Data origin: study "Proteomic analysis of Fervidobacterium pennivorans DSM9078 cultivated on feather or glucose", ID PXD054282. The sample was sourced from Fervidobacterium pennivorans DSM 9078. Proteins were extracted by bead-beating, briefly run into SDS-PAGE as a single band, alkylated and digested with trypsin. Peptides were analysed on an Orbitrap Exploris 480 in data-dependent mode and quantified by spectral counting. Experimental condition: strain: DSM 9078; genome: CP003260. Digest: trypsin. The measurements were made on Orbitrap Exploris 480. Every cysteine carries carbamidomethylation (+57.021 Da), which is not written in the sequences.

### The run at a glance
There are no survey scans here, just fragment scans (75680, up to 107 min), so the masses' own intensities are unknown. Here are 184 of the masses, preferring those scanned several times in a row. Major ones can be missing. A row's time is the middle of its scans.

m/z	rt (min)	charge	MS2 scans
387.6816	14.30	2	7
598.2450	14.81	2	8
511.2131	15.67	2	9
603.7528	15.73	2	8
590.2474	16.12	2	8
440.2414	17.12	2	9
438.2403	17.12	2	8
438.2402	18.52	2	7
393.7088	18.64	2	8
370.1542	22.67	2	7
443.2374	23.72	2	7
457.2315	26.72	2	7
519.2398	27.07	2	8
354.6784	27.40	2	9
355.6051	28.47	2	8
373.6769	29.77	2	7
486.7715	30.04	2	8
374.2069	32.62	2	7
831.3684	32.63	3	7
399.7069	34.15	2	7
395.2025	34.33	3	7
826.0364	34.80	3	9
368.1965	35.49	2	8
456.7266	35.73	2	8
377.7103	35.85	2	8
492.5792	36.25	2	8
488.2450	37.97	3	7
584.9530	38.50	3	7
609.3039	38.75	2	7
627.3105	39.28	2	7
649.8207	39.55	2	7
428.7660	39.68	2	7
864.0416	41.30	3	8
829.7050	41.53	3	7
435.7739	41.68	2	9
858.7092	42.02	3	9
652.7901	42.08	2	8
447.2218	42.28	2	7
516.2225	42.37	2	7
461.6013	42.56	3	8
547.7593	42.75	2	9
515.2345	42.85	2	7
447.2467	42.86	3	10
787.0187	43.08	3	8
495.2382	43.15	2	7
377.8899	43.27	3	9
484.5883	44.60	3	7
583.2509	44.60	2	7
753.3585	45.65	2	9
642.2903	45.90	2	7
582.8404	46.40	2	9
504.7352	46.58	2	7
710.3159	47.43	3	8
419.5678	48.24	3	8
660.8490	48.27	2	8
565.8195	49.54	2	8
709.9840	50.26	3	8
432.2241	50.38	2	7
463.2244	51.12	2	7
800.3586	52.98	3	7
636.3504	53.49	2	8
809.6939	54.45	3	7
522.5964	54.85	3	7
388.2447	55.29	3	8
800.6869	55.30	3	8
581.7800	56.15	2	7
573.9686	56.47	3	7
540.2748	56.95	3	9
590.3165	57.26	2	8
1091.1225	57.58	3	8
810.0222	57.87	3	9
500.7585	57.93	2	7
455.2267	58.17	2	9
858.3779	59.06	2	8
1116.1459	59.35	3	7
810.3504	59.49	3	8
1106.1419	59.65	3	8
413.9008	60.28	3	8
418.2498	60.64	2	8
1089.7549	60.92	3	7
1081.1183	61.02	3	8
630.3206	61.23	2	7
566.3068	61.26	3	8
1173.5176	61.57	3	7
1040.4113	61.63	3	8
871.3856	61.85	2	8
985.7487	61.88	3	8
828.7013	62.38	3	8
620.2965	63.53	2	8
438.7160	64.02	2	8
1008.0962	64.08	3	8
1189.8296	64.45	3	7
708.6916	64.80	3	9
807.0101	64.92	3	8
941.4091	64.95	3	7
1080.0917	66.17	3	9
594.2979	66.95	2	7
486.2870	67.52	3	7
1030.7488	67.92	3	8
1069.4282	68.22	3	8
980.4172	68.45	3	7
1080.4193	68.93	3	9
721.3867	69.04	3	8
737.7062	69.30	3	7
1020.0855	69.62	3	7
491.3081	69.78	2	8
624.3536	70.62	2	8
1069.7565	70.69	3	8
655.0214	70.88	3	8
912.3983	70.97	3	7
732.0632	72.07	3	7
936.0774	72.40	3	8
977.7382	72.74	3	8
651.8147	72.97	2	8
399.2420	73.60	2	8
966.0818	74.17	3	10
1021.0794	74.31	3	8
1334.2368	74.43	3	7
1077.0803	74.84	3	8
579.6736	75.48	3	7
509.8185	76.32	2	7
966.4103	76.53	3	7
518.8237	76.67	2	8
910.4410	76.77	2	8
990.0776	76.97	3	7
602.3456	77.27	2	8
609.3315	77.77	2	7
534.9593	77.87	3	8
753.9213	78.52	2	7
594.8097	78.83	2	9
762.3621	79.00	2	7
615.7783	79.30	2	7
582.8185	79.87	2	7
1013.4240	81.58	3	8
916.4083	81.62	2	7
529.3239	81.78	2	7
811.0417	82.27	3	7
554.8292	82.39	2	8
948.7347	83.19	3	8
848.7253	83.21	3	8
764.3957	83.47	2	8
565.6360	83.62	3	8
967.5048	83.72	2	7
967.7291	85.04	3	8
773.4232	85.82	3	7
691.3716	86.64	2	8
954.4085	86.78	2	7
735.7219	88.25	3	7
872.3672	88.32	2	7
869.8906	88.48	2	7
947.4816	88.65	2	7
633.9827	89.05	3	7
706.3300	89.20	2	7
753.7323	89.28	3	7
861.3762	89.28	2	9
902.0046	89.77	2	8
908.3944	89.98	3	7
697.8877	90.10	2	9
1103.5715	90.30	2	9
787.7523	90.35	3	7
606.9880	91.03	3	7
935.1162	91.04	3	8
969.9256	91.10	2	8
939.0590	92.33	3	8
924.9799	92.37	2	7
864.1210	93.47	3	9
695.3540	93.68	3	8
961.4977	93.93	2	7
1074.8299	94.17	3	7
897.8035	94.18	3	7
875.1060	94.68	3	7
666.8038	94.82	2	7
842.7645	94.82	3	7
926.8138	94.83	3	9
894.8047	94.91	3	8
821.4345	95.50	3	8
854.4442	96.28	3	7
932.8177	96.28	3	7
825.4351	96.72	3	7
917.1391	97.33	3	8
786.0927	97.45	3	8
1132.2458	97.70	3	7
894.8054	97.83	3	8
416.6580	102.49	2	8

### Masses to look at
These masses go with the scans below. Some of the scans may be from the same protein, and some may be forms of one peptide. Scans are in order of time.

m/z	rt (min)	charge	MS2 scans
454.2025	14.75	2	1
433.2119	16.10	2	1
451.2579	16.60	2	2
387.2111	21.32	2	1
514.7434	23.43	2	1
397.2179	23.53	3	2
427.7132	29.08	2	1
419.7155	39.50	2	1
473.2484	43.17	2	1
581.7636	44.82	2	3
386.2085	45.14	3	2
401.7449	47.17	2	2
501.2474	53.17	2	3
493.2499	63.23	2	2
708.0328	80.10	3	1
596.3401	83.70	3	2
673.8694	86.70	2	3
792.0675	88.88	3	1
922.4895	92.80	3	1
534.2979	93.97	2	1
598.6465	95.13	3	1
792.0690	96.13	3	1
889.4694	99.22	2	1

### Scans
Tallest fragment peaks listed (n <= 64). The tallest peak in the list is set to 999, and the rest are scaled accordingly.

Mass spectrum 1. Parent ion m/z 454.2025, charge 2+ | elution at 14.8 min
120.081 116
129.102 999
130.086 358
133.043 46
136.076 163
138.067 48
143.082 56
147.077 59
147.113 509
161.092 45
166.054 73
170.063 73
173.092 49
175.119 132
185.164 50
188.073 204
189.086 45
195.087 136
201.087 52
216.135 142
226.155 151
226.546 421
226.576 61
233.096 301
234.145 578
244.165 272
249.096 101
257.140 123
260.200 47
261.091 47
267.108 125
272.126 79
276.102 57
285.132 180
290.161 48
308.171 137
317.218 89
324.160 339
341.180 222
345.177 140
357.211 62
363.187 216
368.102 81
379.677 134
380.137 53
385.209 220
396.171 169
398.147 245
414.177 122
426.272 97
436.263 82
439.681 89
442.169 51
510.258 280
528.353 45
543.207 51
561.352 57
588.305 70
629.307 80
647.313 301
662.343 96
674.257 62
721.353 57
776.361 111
Marked peaks: 147.113: y1+, 234.145: y2+, 363.187: y3+, 510.258: y4+, 647.313: y5+, 324.160: y5++, 776.361: y6+, 261.091: b2+, 398.147: b3+, 674.257: b5+, 129.102: y1-H2O+, 130.086: y1-NH3+, 216.135: y2-H2O+, 345.177: y3-H2O+, 629.307: y5-H2O+, 379.677: y6-H2O++, 380.137: b3-H2O+, 233.096: a2+, 249.096: internal EH-H2O, 267.108: internal EH, 414.177: internal EHF, 120.081: immonium F
Match: MEHFESK [0.99]

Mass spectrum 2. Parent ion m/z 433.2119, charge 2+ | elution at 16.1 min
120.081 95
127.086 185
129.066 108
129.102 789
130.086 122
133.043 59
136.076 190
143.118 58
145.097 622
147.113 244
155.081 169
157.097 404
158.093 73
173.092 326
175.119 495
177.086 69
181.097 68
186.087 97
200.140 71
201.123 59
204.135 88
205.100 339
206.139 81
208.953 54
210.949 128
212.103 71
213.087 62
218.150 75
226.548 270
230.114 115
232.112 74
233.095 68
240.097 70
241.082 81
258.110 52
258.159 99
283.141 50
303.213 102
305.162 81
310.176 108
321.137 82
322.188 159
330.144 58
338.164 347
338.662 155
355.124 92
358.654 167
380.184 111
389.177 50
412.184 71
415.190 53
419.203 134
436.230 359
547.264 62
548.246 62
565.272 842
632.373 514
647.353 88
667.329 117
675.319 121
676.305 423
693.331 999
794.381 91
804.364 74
Marked peaks: 175.119: y1+, 322.188: y2+, 436.230: y3+, 565.272: y4+, 283.141: y4++, 693.331: y5+, 794.381: y6+, 173.092: b2+, 158.093: y1-NH3+, 305.162: y2-NH3+, 419.203: y3-NH3+, 547.264: y4-H2O+, 548.246: y4-NH3+, 675.319: y5-H2O+, 676.305: y5-NH3+, 338.164: y5-H2O++, 389.177: y6-NH3++, 155.081: b2-H2O+, 412.184: b4-H2O+, 145.097: a2+, 212.103: internal TQ-H2O, 230.114: internal TQ, 240.097: internal QE-H2O, 258.110: internal QE, 120.081: immonium F
Match: ATQENFR [0.99]

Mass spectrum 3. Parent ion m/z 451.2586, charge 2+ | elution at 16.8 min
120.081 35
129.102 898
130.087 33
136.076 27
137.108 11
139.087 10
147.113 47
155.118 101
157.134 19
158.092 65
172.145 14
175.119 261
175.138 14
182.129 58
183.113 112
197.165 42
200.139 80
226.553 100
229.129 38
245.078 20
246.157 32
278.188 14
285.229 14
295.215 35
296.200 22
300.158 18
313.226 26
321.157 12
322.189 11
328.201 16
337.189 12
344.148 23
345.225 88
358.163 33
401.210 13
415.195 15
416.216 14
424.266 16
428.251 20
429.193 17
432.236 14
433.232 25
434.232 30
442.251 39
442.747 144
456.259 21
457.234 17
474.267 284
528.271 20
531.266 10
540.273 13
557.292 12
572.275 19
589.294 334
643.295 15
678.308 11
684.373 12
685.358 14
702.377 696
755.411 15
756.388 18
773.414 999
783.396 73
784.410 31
Marked peaks: 175.119: y1+, 246.157: y2+, 345.225: y3+, 474.267: y4+, 589.294: y5+, 702.377: y6+, 773.414: y7+, 200.139: b2+, 313.226: b3+, 428.251: b4+, 557.292: b5+, 158.092: y1-NH3+, 229.129: y2-NH3+, 328.201: y3-NH3+, 456.259: y4-H2O+, 684.373: y6-H2O+, 685.358: y6-NH3+, 755.411: y7-H2O+, 756.388: y7-NH3+, 182.129: b2-H2O+, 183.113: b2-NH3+, 295.215: b3-H2O+, 296.200: b3-NH3+, 172.145: a2+, 285.229: a3+, 442.251: parent-H2O++, 442.747: parent-NH3++, 245.078: internal DE, 300.158: internal ALD, 344.148: internal DEV, 358.163: internal LDE
Match: KALDEVAR [0.99]

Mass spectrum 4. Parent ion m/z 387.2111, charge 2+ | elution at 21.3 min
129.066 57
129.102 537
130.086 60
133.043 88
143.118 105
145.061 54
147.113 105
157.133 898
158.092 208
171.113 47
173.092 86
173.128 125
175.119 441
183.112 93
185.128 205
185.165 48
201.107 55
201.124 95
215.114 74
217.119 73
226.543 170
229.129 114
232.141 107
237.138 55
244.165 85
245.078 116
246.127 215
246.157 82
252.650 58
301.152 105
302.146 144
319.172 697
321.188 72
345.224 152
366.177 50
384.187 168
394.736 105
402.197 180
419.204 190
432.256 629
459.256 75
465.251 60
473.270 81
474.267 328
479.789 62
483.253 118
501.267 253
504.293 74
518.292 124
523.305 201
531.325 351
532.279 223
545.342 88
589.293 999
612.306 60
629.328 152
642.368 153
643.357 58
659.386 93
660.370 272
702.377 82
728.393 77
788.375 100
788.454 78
Against scan 3, this peptide measures about 128.10 Da lighter. The peaks in common include scan 3's y1+, y2+, y3+, y4+, y5+ and y6+. Moved by the same mass: that scan's b3+ to 185.128 (b2+ here).
Marked peaks: 175.119: y1+, 246.157: y2+, 345.224: y3+, 474.267: y4+, 589.293: y5+, 702.377: y6+, 185.128: b2+, 158.092: y1-NH3+, 229.129: y2-NH3+, 157.133: a2+
Match: ALDEVAR [0.99]

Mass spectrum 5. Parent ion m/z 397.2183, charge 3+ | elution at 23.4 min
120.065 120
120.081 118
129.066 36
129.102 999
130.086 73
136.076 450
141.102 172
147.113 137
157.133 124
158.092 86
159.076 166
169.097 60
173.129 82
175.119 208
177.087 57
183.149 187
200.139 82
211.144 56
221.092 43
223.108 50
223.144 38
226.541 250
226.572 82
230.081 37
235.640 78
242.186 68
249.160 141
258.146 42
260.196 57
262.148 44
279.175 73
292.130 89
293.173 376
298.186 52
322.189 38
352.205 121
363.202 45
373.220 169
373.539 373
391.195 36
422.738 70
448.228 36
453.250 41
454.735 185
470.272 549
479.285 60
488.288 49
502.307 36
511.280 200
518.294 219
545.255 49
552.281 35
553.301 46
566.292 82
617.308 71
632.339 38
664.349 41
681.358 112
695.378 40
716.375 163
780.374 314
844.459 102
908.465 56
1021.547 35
Marked peaks: 175.119: y1+, 373.220: y3+, 470.272: y4+, 235.640: y4++, 617.308: y5+, 780.374: y6+, 908.465: y7+, 454.735: y7++, 1021.547: y8+, 511.280: y8++, 373.539: y9+++, 169.097: b2+, 158.092: y1-NH3+, 453.250: y4-NH3+, 716.375: y6-CH4SO+, 422.738: y7-CH4SO++, 141.102: a2+, 136.076: immonium Y
Match: APLKYM[+15.9949]PPTR [0.99]

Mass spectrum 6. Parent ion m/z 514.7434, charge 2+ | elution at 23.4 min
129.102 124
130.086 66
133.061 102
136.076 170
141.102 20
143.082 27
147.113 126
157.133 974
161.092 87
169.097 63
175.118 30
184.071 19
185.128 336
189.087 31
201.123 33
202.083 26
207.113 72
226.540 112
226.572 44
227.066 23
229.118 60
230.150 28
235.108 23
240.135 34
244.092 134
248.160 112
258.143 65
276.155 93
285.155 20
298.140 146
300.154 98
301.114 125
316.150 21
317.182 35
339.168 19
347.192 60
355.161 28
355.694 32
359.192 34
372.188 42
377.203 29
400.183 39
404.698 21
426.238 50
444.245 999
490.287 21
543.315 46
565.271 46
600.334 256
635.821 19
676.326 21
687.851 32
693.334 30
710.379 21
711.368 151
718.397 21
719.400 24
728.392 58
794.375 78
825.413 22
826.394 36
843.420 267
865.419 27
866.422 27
Against scan 2, this peptide measures about 163.06 Da heavier. Recurring here: that scan's y1+, y4+, y5+ and y6+.
Marked peaks: 175.118: y1+, 565.271: y4+, 693.334: y5+, 794.375: y6+, 865.419: y7+, 235.108: b2+, 207.113: a2+, 136.076: immonium Y, 866.422: y7+ isotope
Match: YATQENFR [0.75]

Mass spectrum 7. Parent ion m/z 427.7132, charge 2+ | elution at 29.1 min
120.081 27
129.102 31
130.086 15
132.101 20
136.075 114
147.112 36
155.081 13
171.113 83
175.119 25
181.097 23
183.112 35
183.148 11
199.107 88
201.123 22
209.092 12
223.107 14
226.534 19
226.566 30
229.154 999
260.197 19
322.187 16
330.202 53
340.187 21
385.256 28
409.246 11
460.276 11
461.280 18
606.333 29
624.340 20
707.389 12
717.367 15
Marked peaks: 175.119: y1+, 322.187: y2+, 606.333: y5+, 707.389: y6+, 120.081: immonium F
Match: M[+15.9949]TGNIFR [0.80]

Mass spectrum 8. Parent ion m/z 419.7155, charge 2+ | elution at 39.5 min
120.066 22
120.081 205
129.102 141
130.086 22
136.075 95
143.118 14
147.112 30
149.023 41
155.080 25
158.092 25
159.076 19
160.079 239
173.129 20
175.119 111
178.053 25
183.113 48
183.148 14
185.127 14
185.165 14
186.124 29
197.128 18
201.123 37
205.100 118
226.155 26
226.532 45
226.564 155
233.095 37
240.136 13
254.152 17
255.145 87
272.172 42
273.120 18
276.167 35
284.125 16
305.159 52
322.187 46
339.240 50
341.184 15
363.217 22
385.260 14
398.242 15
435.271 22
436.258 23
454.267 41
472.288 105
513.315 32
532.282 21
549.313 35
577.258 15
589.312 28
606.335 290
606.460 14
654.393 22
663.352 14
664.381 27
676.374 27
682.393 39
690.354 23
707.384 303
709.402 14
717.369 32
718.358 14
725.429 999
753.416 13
Marked peaks: 175.119: y1+, 322.187: y2+, 435.271: y3+, 549.313: y4+, 606.335: y5+, 707.384: y6+, 233.095: b2+, 158.092: y1-NH3+, 305.159: y2-NH3+, 532.282: y4-NH3+, 589.312: y5-NH3+, 690.354: y6-NH3+, 205.100: a2+, 273.120: internal TGN, 120.081: immonium F
Match: MTGNIFR [0.99]

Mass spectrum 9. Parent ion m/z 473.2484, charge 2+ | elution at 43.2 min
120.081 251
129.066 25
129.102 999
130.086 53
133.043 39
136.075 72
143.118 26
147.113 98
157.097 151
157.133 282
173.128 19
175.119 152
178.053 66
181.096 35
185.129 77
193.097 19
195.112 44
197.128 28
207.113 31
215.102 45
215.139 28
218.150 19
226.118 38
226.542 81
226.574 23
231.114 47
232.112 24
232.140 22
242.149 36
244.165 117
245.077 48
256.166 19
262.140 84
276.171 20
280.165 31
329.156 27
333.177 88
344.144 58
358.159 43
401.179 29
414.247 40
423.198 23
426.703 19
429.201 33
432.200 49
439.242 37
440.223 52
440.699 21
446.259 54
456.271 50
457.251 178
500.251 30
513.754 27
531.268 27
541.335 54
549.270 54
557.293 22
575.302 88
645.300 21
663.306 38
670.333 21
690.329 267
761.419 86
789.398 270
Marked peaks: 147.113: y1+, 262.140: y2+, 333.177: y3+, 446.259: y4+, 575.302: y5+, 690.329: y6+, 789.398: y7+, 157.097: b2+, 256.166: b3+, 130.086: y1-NH3+, 557.293: y5-H2O+, 129.102: a2+, 157.133: internal LA-CO, 185.129: internal LA, 215.102: internal VD, 245.077: internal DE, 344.144: internal VDE, 358.159: internal DEL
Match: GVVDELADK [0.99]

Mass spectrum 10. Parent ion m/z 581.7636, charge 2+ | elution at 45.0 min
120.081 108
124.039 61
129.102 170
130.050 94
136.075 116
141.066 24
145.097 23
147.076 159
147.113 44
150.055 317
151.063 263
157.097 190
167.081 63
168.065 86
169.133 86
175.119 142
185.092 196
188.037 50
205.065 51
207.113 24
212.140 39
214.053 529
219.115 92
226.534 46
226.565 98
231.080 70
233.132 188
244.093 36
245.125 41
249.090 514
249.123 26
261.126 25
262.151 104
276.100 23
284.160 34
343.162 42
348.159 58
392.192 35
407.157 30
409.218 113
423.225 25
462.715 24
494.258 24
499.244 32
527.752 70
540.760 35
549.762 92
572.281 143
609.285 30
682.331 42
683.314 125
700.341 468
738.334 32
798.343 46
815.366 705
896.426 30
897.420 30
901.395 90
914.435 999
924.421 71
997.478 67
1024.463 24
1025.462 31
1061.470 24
Marked peaks: 175.119: y1+, 262.151: y2+, 409.218: y3+, 572.281: y4+, 700.341: y5+, 815.366: y6+, 914.435: y7+, 1061.470: y8+, 249.090: b2+, 348.159: b3+, 245.125: y2-NH3+, 392.192: y3-NH3+, 682.331: y5-H2O+, 683.314: y5-NH3+, 798.343: y6-NH3+, 896.426: y7-H2O+, 997.478: y8-CH4SO+, 185.092: b2-CH4SO+, 231.080: b2-H2O+, 284.160: b3-CH4SO+, 549.762: parent-CH4SO++, 244.093: internal DQ, 343.162: internal VDQ, 407.157: internal DQY, 120.081: immonium F, 136.075: immonium Y
Match: TM[+15.9949]VDQYFSR [0.99]

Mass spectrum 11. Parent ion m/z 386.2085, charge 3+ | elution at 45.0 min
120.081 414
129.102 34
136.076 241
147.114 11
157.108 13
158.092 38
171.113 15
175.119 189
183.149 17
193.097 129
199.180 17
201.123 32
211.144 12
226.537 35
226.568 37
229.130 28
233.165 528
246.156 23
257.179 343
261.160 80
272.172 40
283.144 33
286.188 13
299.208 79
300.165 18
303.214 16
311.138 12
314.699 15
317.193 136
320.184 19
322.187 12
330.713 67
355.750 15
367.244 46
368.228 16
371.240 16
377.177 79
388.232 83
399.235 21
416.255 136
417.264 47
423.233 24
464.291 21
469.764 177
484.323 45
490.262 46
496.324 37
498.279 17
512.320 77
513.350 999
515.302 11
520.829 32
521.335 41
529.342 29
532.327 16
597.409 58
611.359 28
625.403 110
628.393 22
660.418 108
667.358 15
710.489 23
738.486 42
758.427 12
Marked peaks: 175.119: y1+, 377.177: y3+, 490.262: y4+, 322.187: b3+, 423.233: b4+, 667.358: b6+, 157.108: y1-H2O+, 158.092: y1-NH3+, 120.081: immonium F
Match: AIHTPFLSDR [0.65]

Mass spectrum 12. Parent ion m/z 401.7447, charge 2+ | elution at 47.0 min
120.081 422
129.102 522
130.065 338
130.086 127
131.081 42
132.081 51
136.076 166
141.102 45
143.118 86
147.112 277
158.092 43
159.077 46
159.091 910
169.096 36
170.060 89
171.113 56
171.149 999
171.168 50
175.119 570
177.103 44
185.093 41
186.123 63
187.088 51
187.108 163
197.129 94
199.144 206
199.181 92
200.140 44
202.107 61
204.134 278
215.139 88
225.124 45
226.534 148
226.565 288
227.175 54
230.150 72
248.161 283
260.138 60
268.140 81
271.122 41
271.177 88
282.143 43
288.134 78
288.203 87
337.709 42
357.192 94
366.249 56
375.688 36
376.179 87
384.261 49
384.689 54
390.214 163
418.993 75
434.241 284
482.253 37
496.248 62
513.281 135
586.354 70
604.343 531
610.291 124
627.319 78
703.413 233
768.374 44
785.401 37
Marked peaks: 147.112: y1+, 248.161: y2+, 434.241: y3+, 604.343: y5+, 703.413: y6+, 199.144: b2+, 129.102: y1-H2O+, 130.086: y1-NH3+, 230.150: y2-H2O+, 171.149: a2+, 143.118: internal GI-CO, 171.113: internal GI, 260.138: internal WT-CO, 288.134: internal WT, 357.192: internal GIW, 159.091: immonium W
Match: VVGIWTK [0.98]

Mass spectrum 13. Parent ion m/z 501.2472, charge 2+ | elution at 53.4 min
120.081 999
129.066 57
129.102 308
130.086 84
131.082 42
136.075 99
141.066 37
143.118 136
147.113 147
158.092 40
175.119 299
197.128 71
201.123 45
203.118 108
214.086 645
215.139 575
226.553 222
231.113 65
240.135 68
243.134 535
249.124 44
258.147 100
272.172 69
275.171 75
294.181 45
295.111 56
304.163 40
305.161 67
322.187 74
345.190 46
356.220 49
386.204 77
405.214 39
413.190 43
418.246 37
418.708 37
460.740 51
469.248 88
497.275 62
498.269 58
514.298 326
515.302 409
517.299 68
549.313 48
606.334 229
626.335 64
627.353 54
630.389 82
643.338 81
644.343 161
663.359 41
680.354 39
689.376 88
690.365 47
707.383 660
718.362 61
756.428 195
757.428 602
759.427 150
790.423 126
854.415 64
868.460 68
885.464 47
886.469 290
Relative to scan 8, this peptide measures about 163.06 Da heavier. Shared peaks include that scan's y1+, y2+, y4+, y5+ and y6+.
Marked peaks: 175.119: y1+, 322.187: y2+, 549.313: y4+, 606.334: y5+, 707.383: y6+, 854.415: y7+, 295.111: b2+, 158.092: y1-NH3+, 305.161: y2-NH3+, 418.246: y3-NH3+, 689.376: y6-H2O+, 345.190: y6-H2O++, 790.423: y7-CH4SO+, 418.708: y7-H2O++, 231.113: b2-CH4SO+, 469.248: parent-CH4SO++, 386.204: internal TGNI, 120.081: immonium F
Match: FM[+15.9949]TGNIFR [0.99]
Probably co-isolated: IEIEPLER (2+), giving 243.134: b2+, 304.163: y2+, 356.220: b3+, 514.298: y4+, 643.338: y5+, 756.428: y6+, 885.464: y7+

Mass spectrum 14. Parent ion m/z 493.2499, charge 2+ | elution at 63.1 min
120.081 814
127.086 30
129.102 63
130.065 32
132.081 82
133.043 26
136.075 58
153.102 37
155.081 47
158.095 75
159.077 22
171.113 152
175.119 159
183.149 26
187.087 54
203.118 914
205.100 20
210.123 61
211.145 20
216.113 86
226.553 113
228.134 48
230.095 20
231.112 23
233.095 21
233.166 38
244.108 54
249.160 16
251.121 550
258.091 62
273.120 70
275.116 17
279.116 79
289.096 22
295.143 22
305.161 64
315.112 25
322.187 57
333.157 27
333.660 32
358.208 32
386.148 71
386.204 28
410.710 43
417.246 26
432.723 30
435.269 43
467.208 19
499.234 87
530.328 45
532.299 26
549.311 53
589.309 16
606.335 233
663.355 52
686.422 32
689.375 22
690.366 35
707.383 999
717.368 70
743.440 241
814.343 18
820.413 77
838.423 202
Against scan 13, the neutral mass is about 15.99 Da lighter. Recurring here: scan 13's y1+, y2+, y4+, y5+ and y6+. Moved by the same mass: that scan's b2+ to 279.116, y7+ to 838.423.
Marked peaks: 175.119: y1+, 322.187: y2+, 435.269: y3+, 549.311: y4+, 606.335: y5+, 707.383: y6+, 838.423: y7+, 279.116: b2+, 305.161: y2-NH3+, 589.309: y5-NH3+, 689.375: y6-H2O+, 820.413: y7-H2O+, 410.710: y7-H2O++, 251.121: a2+, 159.077: internal TG, 205.100: internal MT-CO, 228.134: internal NI, 233.095: internal MT, 273.120: internal TGN, 386.204: internal TGNI, 120.081: immonium F
Match: FMTGNIFR [0.99]

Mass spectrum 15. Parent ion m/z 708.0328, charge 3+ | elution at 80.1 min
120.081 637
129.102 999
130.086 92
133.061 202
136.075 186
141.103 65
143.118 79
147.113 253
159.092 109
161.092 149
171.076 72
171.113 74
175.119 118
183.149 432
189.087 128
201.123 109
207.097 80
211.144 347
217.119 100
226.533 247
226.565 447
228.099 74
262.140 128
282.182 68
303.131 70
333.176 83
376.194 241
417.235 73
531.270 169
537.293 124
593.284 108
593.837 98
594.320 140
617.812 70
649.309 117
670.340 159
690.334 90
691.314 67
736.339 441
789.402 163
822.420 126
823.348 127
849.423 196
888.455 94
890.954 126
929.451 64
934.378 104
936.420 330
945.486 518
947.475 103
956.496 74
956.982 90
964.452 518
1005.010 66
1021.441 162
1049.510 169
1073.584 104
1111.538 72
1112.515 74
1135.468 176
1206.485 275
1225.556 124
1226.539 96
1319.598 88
Compared with scan 9, the neutral mass is about 1176.59 Da heavier. Shared peaks include that scan's y1+, y2+, y3+, y6+ and y7+.
Marked peaks: 147.113: y1+, 262.140: y2+, 333.176: y3+, 690.334: y6+, 789.402: y7+, 888.455: y8+, 945.486: y9+, 1073.584: y10+, 537.293: y10++, 593.837: y11++, 822.420: y15++, 890.954: y16++, 956.496: y17++, 1005.010: y18++, 670.340: y18+++, 211.144: b2+, 593.284: b5+, 936.420: b8+, 1049.510: b9+, 617.812: b11++, 129.102: y1-H2O+, 130.086: y1-NH3+, 947.475: y17-H2O++, 183.149: a2+
Match: LPMHNIDDIKGVVDELADK [0.99]

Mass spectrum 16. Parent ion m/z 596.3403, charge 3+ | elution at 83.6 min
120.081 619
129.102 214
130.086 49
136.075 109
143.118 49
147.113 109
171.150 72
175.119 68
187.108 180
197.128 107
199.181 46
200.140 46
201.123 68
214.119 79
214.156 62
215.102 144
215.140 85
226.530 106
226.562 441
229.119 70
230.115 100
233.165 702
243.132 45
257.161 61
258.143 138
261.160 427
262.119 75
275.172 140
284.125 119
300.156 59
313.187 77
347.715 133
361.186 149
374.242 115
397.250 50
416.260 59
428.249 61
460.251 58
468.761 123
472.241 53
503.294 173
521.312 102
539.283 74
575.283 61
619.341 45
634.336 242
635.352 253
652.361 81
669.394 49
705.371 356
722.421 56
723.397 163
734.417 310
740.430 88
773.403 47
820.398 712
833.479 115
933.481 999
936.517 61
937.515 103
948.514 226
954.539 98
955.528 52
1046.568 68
Marked peaks: 147.113: y1+, 275.172: y2+, 374.242: y3+, 521.312: y4+, 261.160: y4++, 635.352: y5+, 734.417: y6+, 833.479: y7+, 948.514: y8+, 313.187: b3+, 669.394: b6+, 740.430: b7+, 129.102: y1-H2O+, 130.086: y1-NH3+, 257.161: y2-H2O+, 258.143: y2-NH3+, 539.283: b5-NH3+, 652.361: b6-NH3+, 722.421: b7-H2O+, 723.397: b7-NH3+, 936.517: b9-H2O+, 468.761: b9-H2O++, 214.156: a2+, 300.156: internal DIA, 361.186: internal VNF, 428.249: internal LAKD, 120.081: immonium F
Match: QLAKDIAVDVVNFVQK [0.99]

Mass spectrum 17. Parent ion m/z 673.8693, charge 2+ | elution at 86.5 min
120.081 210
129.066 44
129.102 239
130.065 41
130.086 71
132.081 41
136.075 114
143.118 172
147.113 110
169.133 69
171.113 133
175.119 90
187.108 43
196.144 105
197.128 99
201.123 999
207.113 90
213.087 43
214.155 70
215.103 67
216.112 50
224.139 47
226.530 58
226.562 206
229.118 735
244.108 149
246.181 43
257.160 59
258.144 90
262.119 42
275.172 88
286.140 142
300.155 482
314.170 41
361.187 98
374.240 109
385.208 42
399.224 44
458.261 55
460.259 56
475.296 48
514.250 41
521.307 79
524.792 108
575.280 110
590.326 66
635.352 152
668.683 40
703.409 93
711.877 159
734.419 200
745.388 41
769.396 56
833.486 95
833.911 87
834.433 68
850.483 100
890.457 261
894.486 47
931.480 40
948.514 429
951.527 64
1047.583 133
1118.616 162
Relative to scan 16, the neutral mass is about 440.28 Da lighter. The peaks in common include scan 16's y1+, y2+, y3+, y4+, y5+, y6+, y7+ and y8+. Shifted by that mass: scan 16's b6+ to 229.118 (b2+ here), b7+ to 300.155 (b3+ here).
Marked peaks: 147.113: y1+, 275.172: y2+, 374.240: y3+, 521.307: y4+, 635.352: y5+, 734.419: y6+, 833.486: y7+, 948.514: y8+, 1047.583: y9+, 1118.616: y10+, 229.118: b2+, 300.155: b3+, 399.224: b4+, 514.250: b5+, 129.102: y1-H2O+, 130.086: y1-NH3+, 257.160: y2-H2O+, 258.144: y2-NH3+, 931.480: y8-NH3+, 201.123: a2+, 143.118: internal AV-CO, 171.113: internal AV, 187.108: internal VD-CO, 215.103: internal VD, 262.119: internal NF, 286.140: internal AVD, 314.170: internal VDV, 361.187: internal VNF, 385.208: internal AVDV, 120.081: immonium F
Match: DIAVDVVNFVQK [0.99]

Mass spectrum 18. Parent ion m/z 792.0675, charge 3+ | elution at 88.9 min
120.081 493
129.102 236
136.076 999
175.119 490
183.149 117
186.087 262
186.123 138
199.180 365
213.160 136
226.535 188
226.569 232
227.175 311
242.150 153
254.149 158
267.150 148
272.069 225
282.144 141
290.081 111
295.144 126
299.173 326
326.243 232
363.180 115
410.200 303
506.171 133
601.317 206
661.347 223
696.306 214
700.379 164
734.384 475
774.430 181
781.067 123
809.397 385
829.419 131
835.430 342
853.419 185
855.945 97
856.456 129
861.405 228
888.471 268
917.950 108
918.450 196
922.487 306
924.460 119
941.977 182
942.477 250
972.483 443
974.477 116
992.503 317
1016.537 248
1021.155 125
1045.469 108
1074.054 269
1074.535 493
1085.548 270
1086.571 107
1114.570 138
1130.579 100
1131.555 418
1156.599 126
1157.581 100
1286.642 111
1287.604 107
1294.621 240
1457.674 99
Marked peaks: 175.119: y1+, 734.384: y6+, 835.430: y7+, 972.483: y8+, 1156.599: y10+, 861.405: y15++, 917.950: y16++, 974.477: y17++, 186.087: b2+, 299.173: b3+, 1114.570: y20-H2O++, 282.144: b3-NH3+, 410.200: b4-NH3+, 120.081: immonium F, 918.450: y16++ isotope
Match: QGIQLLGM[+15.9949]MTEAIHTPFLSDR [0.50]; QGIQLLGMM[+15.9949]TEAIHTPFLSDR [0.50]
The peaks do not settle the modification site.

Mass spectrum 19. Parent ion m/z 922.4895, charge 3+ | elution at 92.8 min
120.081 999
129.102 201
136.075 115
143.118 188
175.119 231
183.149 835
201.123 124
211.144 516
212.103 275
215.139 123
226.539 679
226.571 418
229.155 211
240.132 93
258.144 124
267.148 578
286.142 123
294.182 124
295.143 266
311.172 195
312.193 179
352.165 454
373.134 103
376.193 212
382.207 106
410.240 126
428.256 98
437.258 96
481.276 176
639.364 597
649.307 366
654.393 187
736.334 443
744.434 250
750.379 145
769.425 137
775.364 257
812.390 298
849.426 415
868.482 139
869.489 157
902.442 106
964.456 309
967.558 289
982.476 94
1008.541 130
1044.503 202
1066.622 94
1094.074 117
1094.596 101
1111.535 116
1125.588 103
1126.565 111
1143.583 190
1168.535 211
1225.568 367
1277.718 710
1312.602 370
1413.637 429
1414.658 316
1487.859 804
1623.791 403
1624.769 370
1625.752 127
Marked peaks: 654.393: y5+, 769.425: y6+, 868.482: y7+, 967.558: y8+, 1066.622: y9+, 1277.718: y11+, 639.364: y11++, 1487.859: y13+, 744.434: y13++, 1008.541: y18++, 295.143: b2+, 352.165: b3+, 750.379: b7+, 129.102: y1-H2O+, 258.144: y2-H2O+, 267.148: a2+, 286.142: internal GID, 311.172: internal PNV, 373.134: internal NEE, 410.240: internal PNVV, 120.081: immonium F
Match: FFGIDGINEEGVPLPNVVVDHLKEK [0.90]

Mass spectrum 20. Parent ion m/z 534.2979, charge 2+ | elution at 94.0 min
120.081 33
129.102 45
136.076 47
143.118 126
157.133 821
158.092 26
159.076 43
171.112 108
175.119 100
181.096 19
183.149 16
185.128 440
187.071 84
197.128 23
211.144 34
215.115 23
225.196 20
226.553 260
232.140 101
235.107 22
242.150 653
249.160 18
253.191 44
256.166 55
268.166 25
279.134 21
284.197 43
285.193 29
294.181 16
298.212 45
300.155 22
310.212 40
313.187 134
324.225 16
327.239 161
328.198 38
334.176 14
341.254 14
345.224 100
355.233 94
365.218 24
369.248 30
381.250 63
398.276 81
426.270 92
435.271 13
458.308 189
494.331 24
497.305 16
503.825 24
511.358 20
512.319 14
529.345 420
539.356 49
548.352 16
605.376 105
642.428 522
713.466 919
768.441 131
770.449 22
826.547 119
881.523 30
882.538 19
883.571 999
Marked peaks: 175.119: y1+, 435.271: y3+, 548.352: y4+, 605.376: y5+, 768.441: y6+, 881.523: y7+, 187.071: b2+, 300.155: b3+, 158.092: y1-NH3+, 159.076: a2+, 120.081: immonium F, 136.076: immonium Y
Match: DALYGILFR [0.85]

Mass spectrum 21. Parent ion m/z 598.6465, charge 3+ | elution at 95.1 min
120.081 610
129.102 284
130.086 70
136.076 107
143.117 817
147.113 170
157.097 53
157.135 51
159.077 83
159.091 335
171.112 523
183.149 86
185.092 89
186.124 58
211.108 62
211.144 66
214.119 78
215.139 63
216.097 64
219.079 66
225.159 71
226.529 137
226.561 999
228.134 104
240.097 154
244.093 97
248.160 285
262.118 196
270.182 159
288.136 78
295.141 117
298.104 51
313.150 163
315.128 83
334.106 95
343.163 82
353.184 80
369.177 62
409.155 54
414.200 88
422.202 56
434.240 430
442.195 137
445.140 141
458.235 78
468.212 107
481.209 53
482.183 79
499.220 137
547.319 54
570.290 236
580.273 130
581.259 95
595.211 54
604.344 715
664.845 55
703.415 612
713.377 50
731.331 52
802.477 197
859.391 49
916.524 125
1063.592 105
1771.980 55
Compared with scan 12, the neutral mass is about 991.44 Da heavier. Shared peaks include that scan's y1+, y2+, y3+, y5+ and y6+.
Marked peaks: 147.113: y1+, 248.160: y2+, 434.240: y3+, 547.319: y4+, 604.344: y5+, 703.415: y6+, 802.477: y7+, 916.524: y8+, 1063.592: y9+, 171.112: b2+, 270.182: b3+, 731.331: b7+, 129.102: y1-H2O+, 130.086: y1-NH3+, 143.117: a2+, 157.097: internal VG, 186.124: internal NV-CO, 214.119: internal NV, 216.097: internal QD-CO, 219.079: internal AM[+15.9949], 228.134: internal VQ, 244.093: internal QD, 262.118: internal FN, 288.136: internal WT, 315.128: internal QDA, 334.106: internal DAM[+15.9949], 343.163: internal VQD, 409.155: internal M[+15.9949]FN, 414.200: internal VQDA, 458.235: internal GIWT, 120.081: immonium F, 159.091: immonium W
Match: GLVQDAM[+15.9949]FNVVGIWTK [0.99]

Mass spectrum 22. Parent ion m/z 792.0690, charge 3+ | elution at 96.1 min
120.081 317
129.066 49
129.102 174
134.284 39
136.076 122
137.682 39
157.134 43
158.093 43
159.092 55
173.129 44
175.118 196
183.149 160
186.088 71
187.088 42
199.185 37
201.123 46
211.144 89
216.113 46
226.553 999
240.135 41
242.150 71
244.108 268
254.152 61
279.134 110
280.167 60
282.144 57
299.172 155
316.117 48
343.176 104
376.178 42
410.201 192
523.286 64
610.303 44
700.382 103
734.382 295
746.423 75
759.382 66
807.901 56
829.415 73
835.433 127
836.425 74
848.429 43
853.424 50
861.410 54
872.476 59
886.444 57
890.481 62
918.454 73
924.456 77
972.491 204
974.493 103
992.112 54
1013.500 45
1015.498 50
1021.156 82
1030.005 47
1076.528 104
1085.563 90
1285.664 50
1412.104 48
Marked peaks: 175.118: y1+, 734.382: y6+, 835.433: y7+, 972.491: y8+, 1085.563: y9+, 1285.664: y11+, 759.382: y13++, 861.410: y15++, 974.493: y17++, 186.088: b2+, 299.172: b3+, 1030.005: y18-NH3++, 282.144: b3-NH3+, 410.201: b4-NH3+, 523.286: b5-NH3+, 158.093: a2+, 120.081: immonium F
Match: QGIQLLGM[+15.9949]MTEAIHTPFLSDR [0.85]; QGIQLLGMM[+15.9949]TEAIHTPFLSDR [0.15]
The peaks do not settle the modification site.

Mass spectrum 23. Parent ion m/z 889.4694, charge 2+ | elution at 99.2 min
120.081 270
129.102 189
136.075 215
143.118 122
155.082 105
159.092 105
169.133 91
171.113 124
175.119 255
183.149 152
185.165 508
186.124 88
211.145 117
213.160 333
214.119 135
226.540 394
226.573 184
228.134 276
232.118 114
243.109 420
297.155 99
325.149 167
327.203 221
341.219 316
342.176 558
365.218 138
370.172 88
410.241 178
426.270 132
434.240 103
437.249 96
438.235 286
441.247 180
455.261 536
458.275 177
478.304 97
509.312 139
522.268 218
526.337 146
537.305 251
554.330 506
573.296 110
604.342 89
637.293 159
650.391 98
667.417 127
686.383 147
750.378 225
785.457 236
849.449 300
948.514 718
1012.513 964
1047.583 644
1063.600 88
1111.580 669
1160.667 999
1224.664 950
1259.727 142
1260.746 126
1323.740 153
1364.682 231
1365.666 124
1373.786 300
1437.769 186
Against scan 21, this peptide measures about 15.99 Da lighter. Shared peaks include scan 21's b2+, y3+, y5+ and y9+.
Marked peaks: 434.240: y3+, 604.342: y5+, 1063.600: y9+, 171.113: b2+, 129.102: y1-H2O+, 686.383: y6-NH3+, 785.457: y7-NH3+, 143.118: a2+, 120.081: immonium F, 159.092: immonium W
Match: GLVQDAMFNVVGIWTK [0.90]

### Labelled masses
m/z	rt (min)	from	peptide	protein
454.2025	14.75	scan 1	MEHFESK	D-Lysine 5,6-aminomutase alpha subunit (H9UAZ0)
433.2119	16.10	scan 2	ATQENFR	D-Lysine 5,6-aminomutase alpha subunit (H9UAZ0)
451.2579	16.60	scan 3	KALDEVAR	D-Lysine 5,6-aminomutase alpha subunit (H9UAZ0)
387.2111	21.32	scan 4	ALDEVAR	D-Lysine 5,6-aminomutase alpha subunit (H9UAZ0)
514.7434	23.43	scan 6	YATQENFR (uncertain)	D-Lysine 5,6-aminomutase alpha subunit (H9UAZ0), if the peptide is right
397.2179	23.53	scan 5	APLKYM[+15.9949]PPTR	D-Lysine 5,6-aminomutase alpha subunit (H9UAZ0)
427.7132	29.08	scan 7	M[+15.9949]TGNIFR (uncertain)	D-Lysine 5,6-aminomutase alpha subunit (H9UAZ0), if the peptide is right
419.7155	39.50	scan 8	MTGNIFR	D-Lysine 5,6-aminomutase alpha subunit (H9UAZ0)
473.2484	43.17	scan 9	GVVDELADK	D-Lysine 5,6-aminomutase alpha subunit (H9UAZ0)
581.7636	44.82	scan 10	TM[+15.9949]VDQYFSR	D-Lysine 5,6-aminomutase alpha subunit (H9UAZ0)
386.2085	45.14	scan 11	AIHTPFLSDR (uncertain)	D-Lysine 5,6-aminomutase alpha subunit (H9UAZ0), if the peptide is right
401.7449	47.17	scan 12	VVGIWTK	D-Lysine 5,6-aminomutase alpha subunit (H9UAZ0)
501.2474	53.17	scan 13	FM[+15.9949]TGNIFR	D-Lysine 5,6-aminomutase alpha subunit (H9UAZ0)
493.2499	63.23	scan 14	FMTGNIFR	D-Lysine 5,6-aminomutase alpha subunit (H9UAZ0)
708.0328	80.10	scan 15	LPMHNIDDIKGVVDELADK	D-Lysine 5,6-aminomutase alpha subunit (H9UAZ0)
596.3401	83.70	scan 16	QLAKDIAVDVVNFVQK	D-Lysine 5,6-aminomutase alpha subunit (H9UAZ0)
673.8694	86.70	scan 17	DIAVDVVNFVQK	D-Lysine 5,6-aminomutase alpha subunit (H9UAZ0)
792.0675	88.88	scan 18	QGIQLLGM[+15.9949]MTEAIHTPFLSDR (site uncertain)	D-Lysine 5,6-aminomutase alpha subunit (H9UAZ0)
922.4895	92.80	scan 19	FFGIDGINEEGVPLPNVVVDHLKEK	D-Lysine 5,6-aminomutase alpha subunit (H9UAZ0)
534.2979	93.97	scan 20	DALYGILFR	D-Lysine 5,6-aminomutase alpha subunit (H9UAZ0)
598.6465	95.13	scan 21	GLVQDAM[+15.9949]FNVVGIWTK	D-Lysine 5,6-aminomutase alpha subunit (H9UAZ0)
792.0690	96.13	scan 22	QGIQLLGM[+15.9949]MTEAIHTPFLSDR (site uncertain)	D-Lysine 5,6-aminomutase alpha subunit (H9UAZ0)
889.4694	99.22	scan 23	GLVQDAMFNVVGIWTK	D-Lysine 5,6-aminomutase alpha subunit (H9UAZ0)

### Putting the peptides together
- Scans 1, 2, 3, 4, 5, 8, 9, 10, 12, 13, 14, 15, 16, 17, 18, 19, 20, 21, 22 and 23: 17 peptides of D-Lysine 5,6-aminomutase alpha subunit (Ferpe_0545, H9UAZ0). These scans cover residues 1-7, 20-35, 48-72, 111-129, 211-217, 221-228, 263-271, 278-286 and 370-424 of its 523 residues. Scans 6, 7 and 11 may belong here too.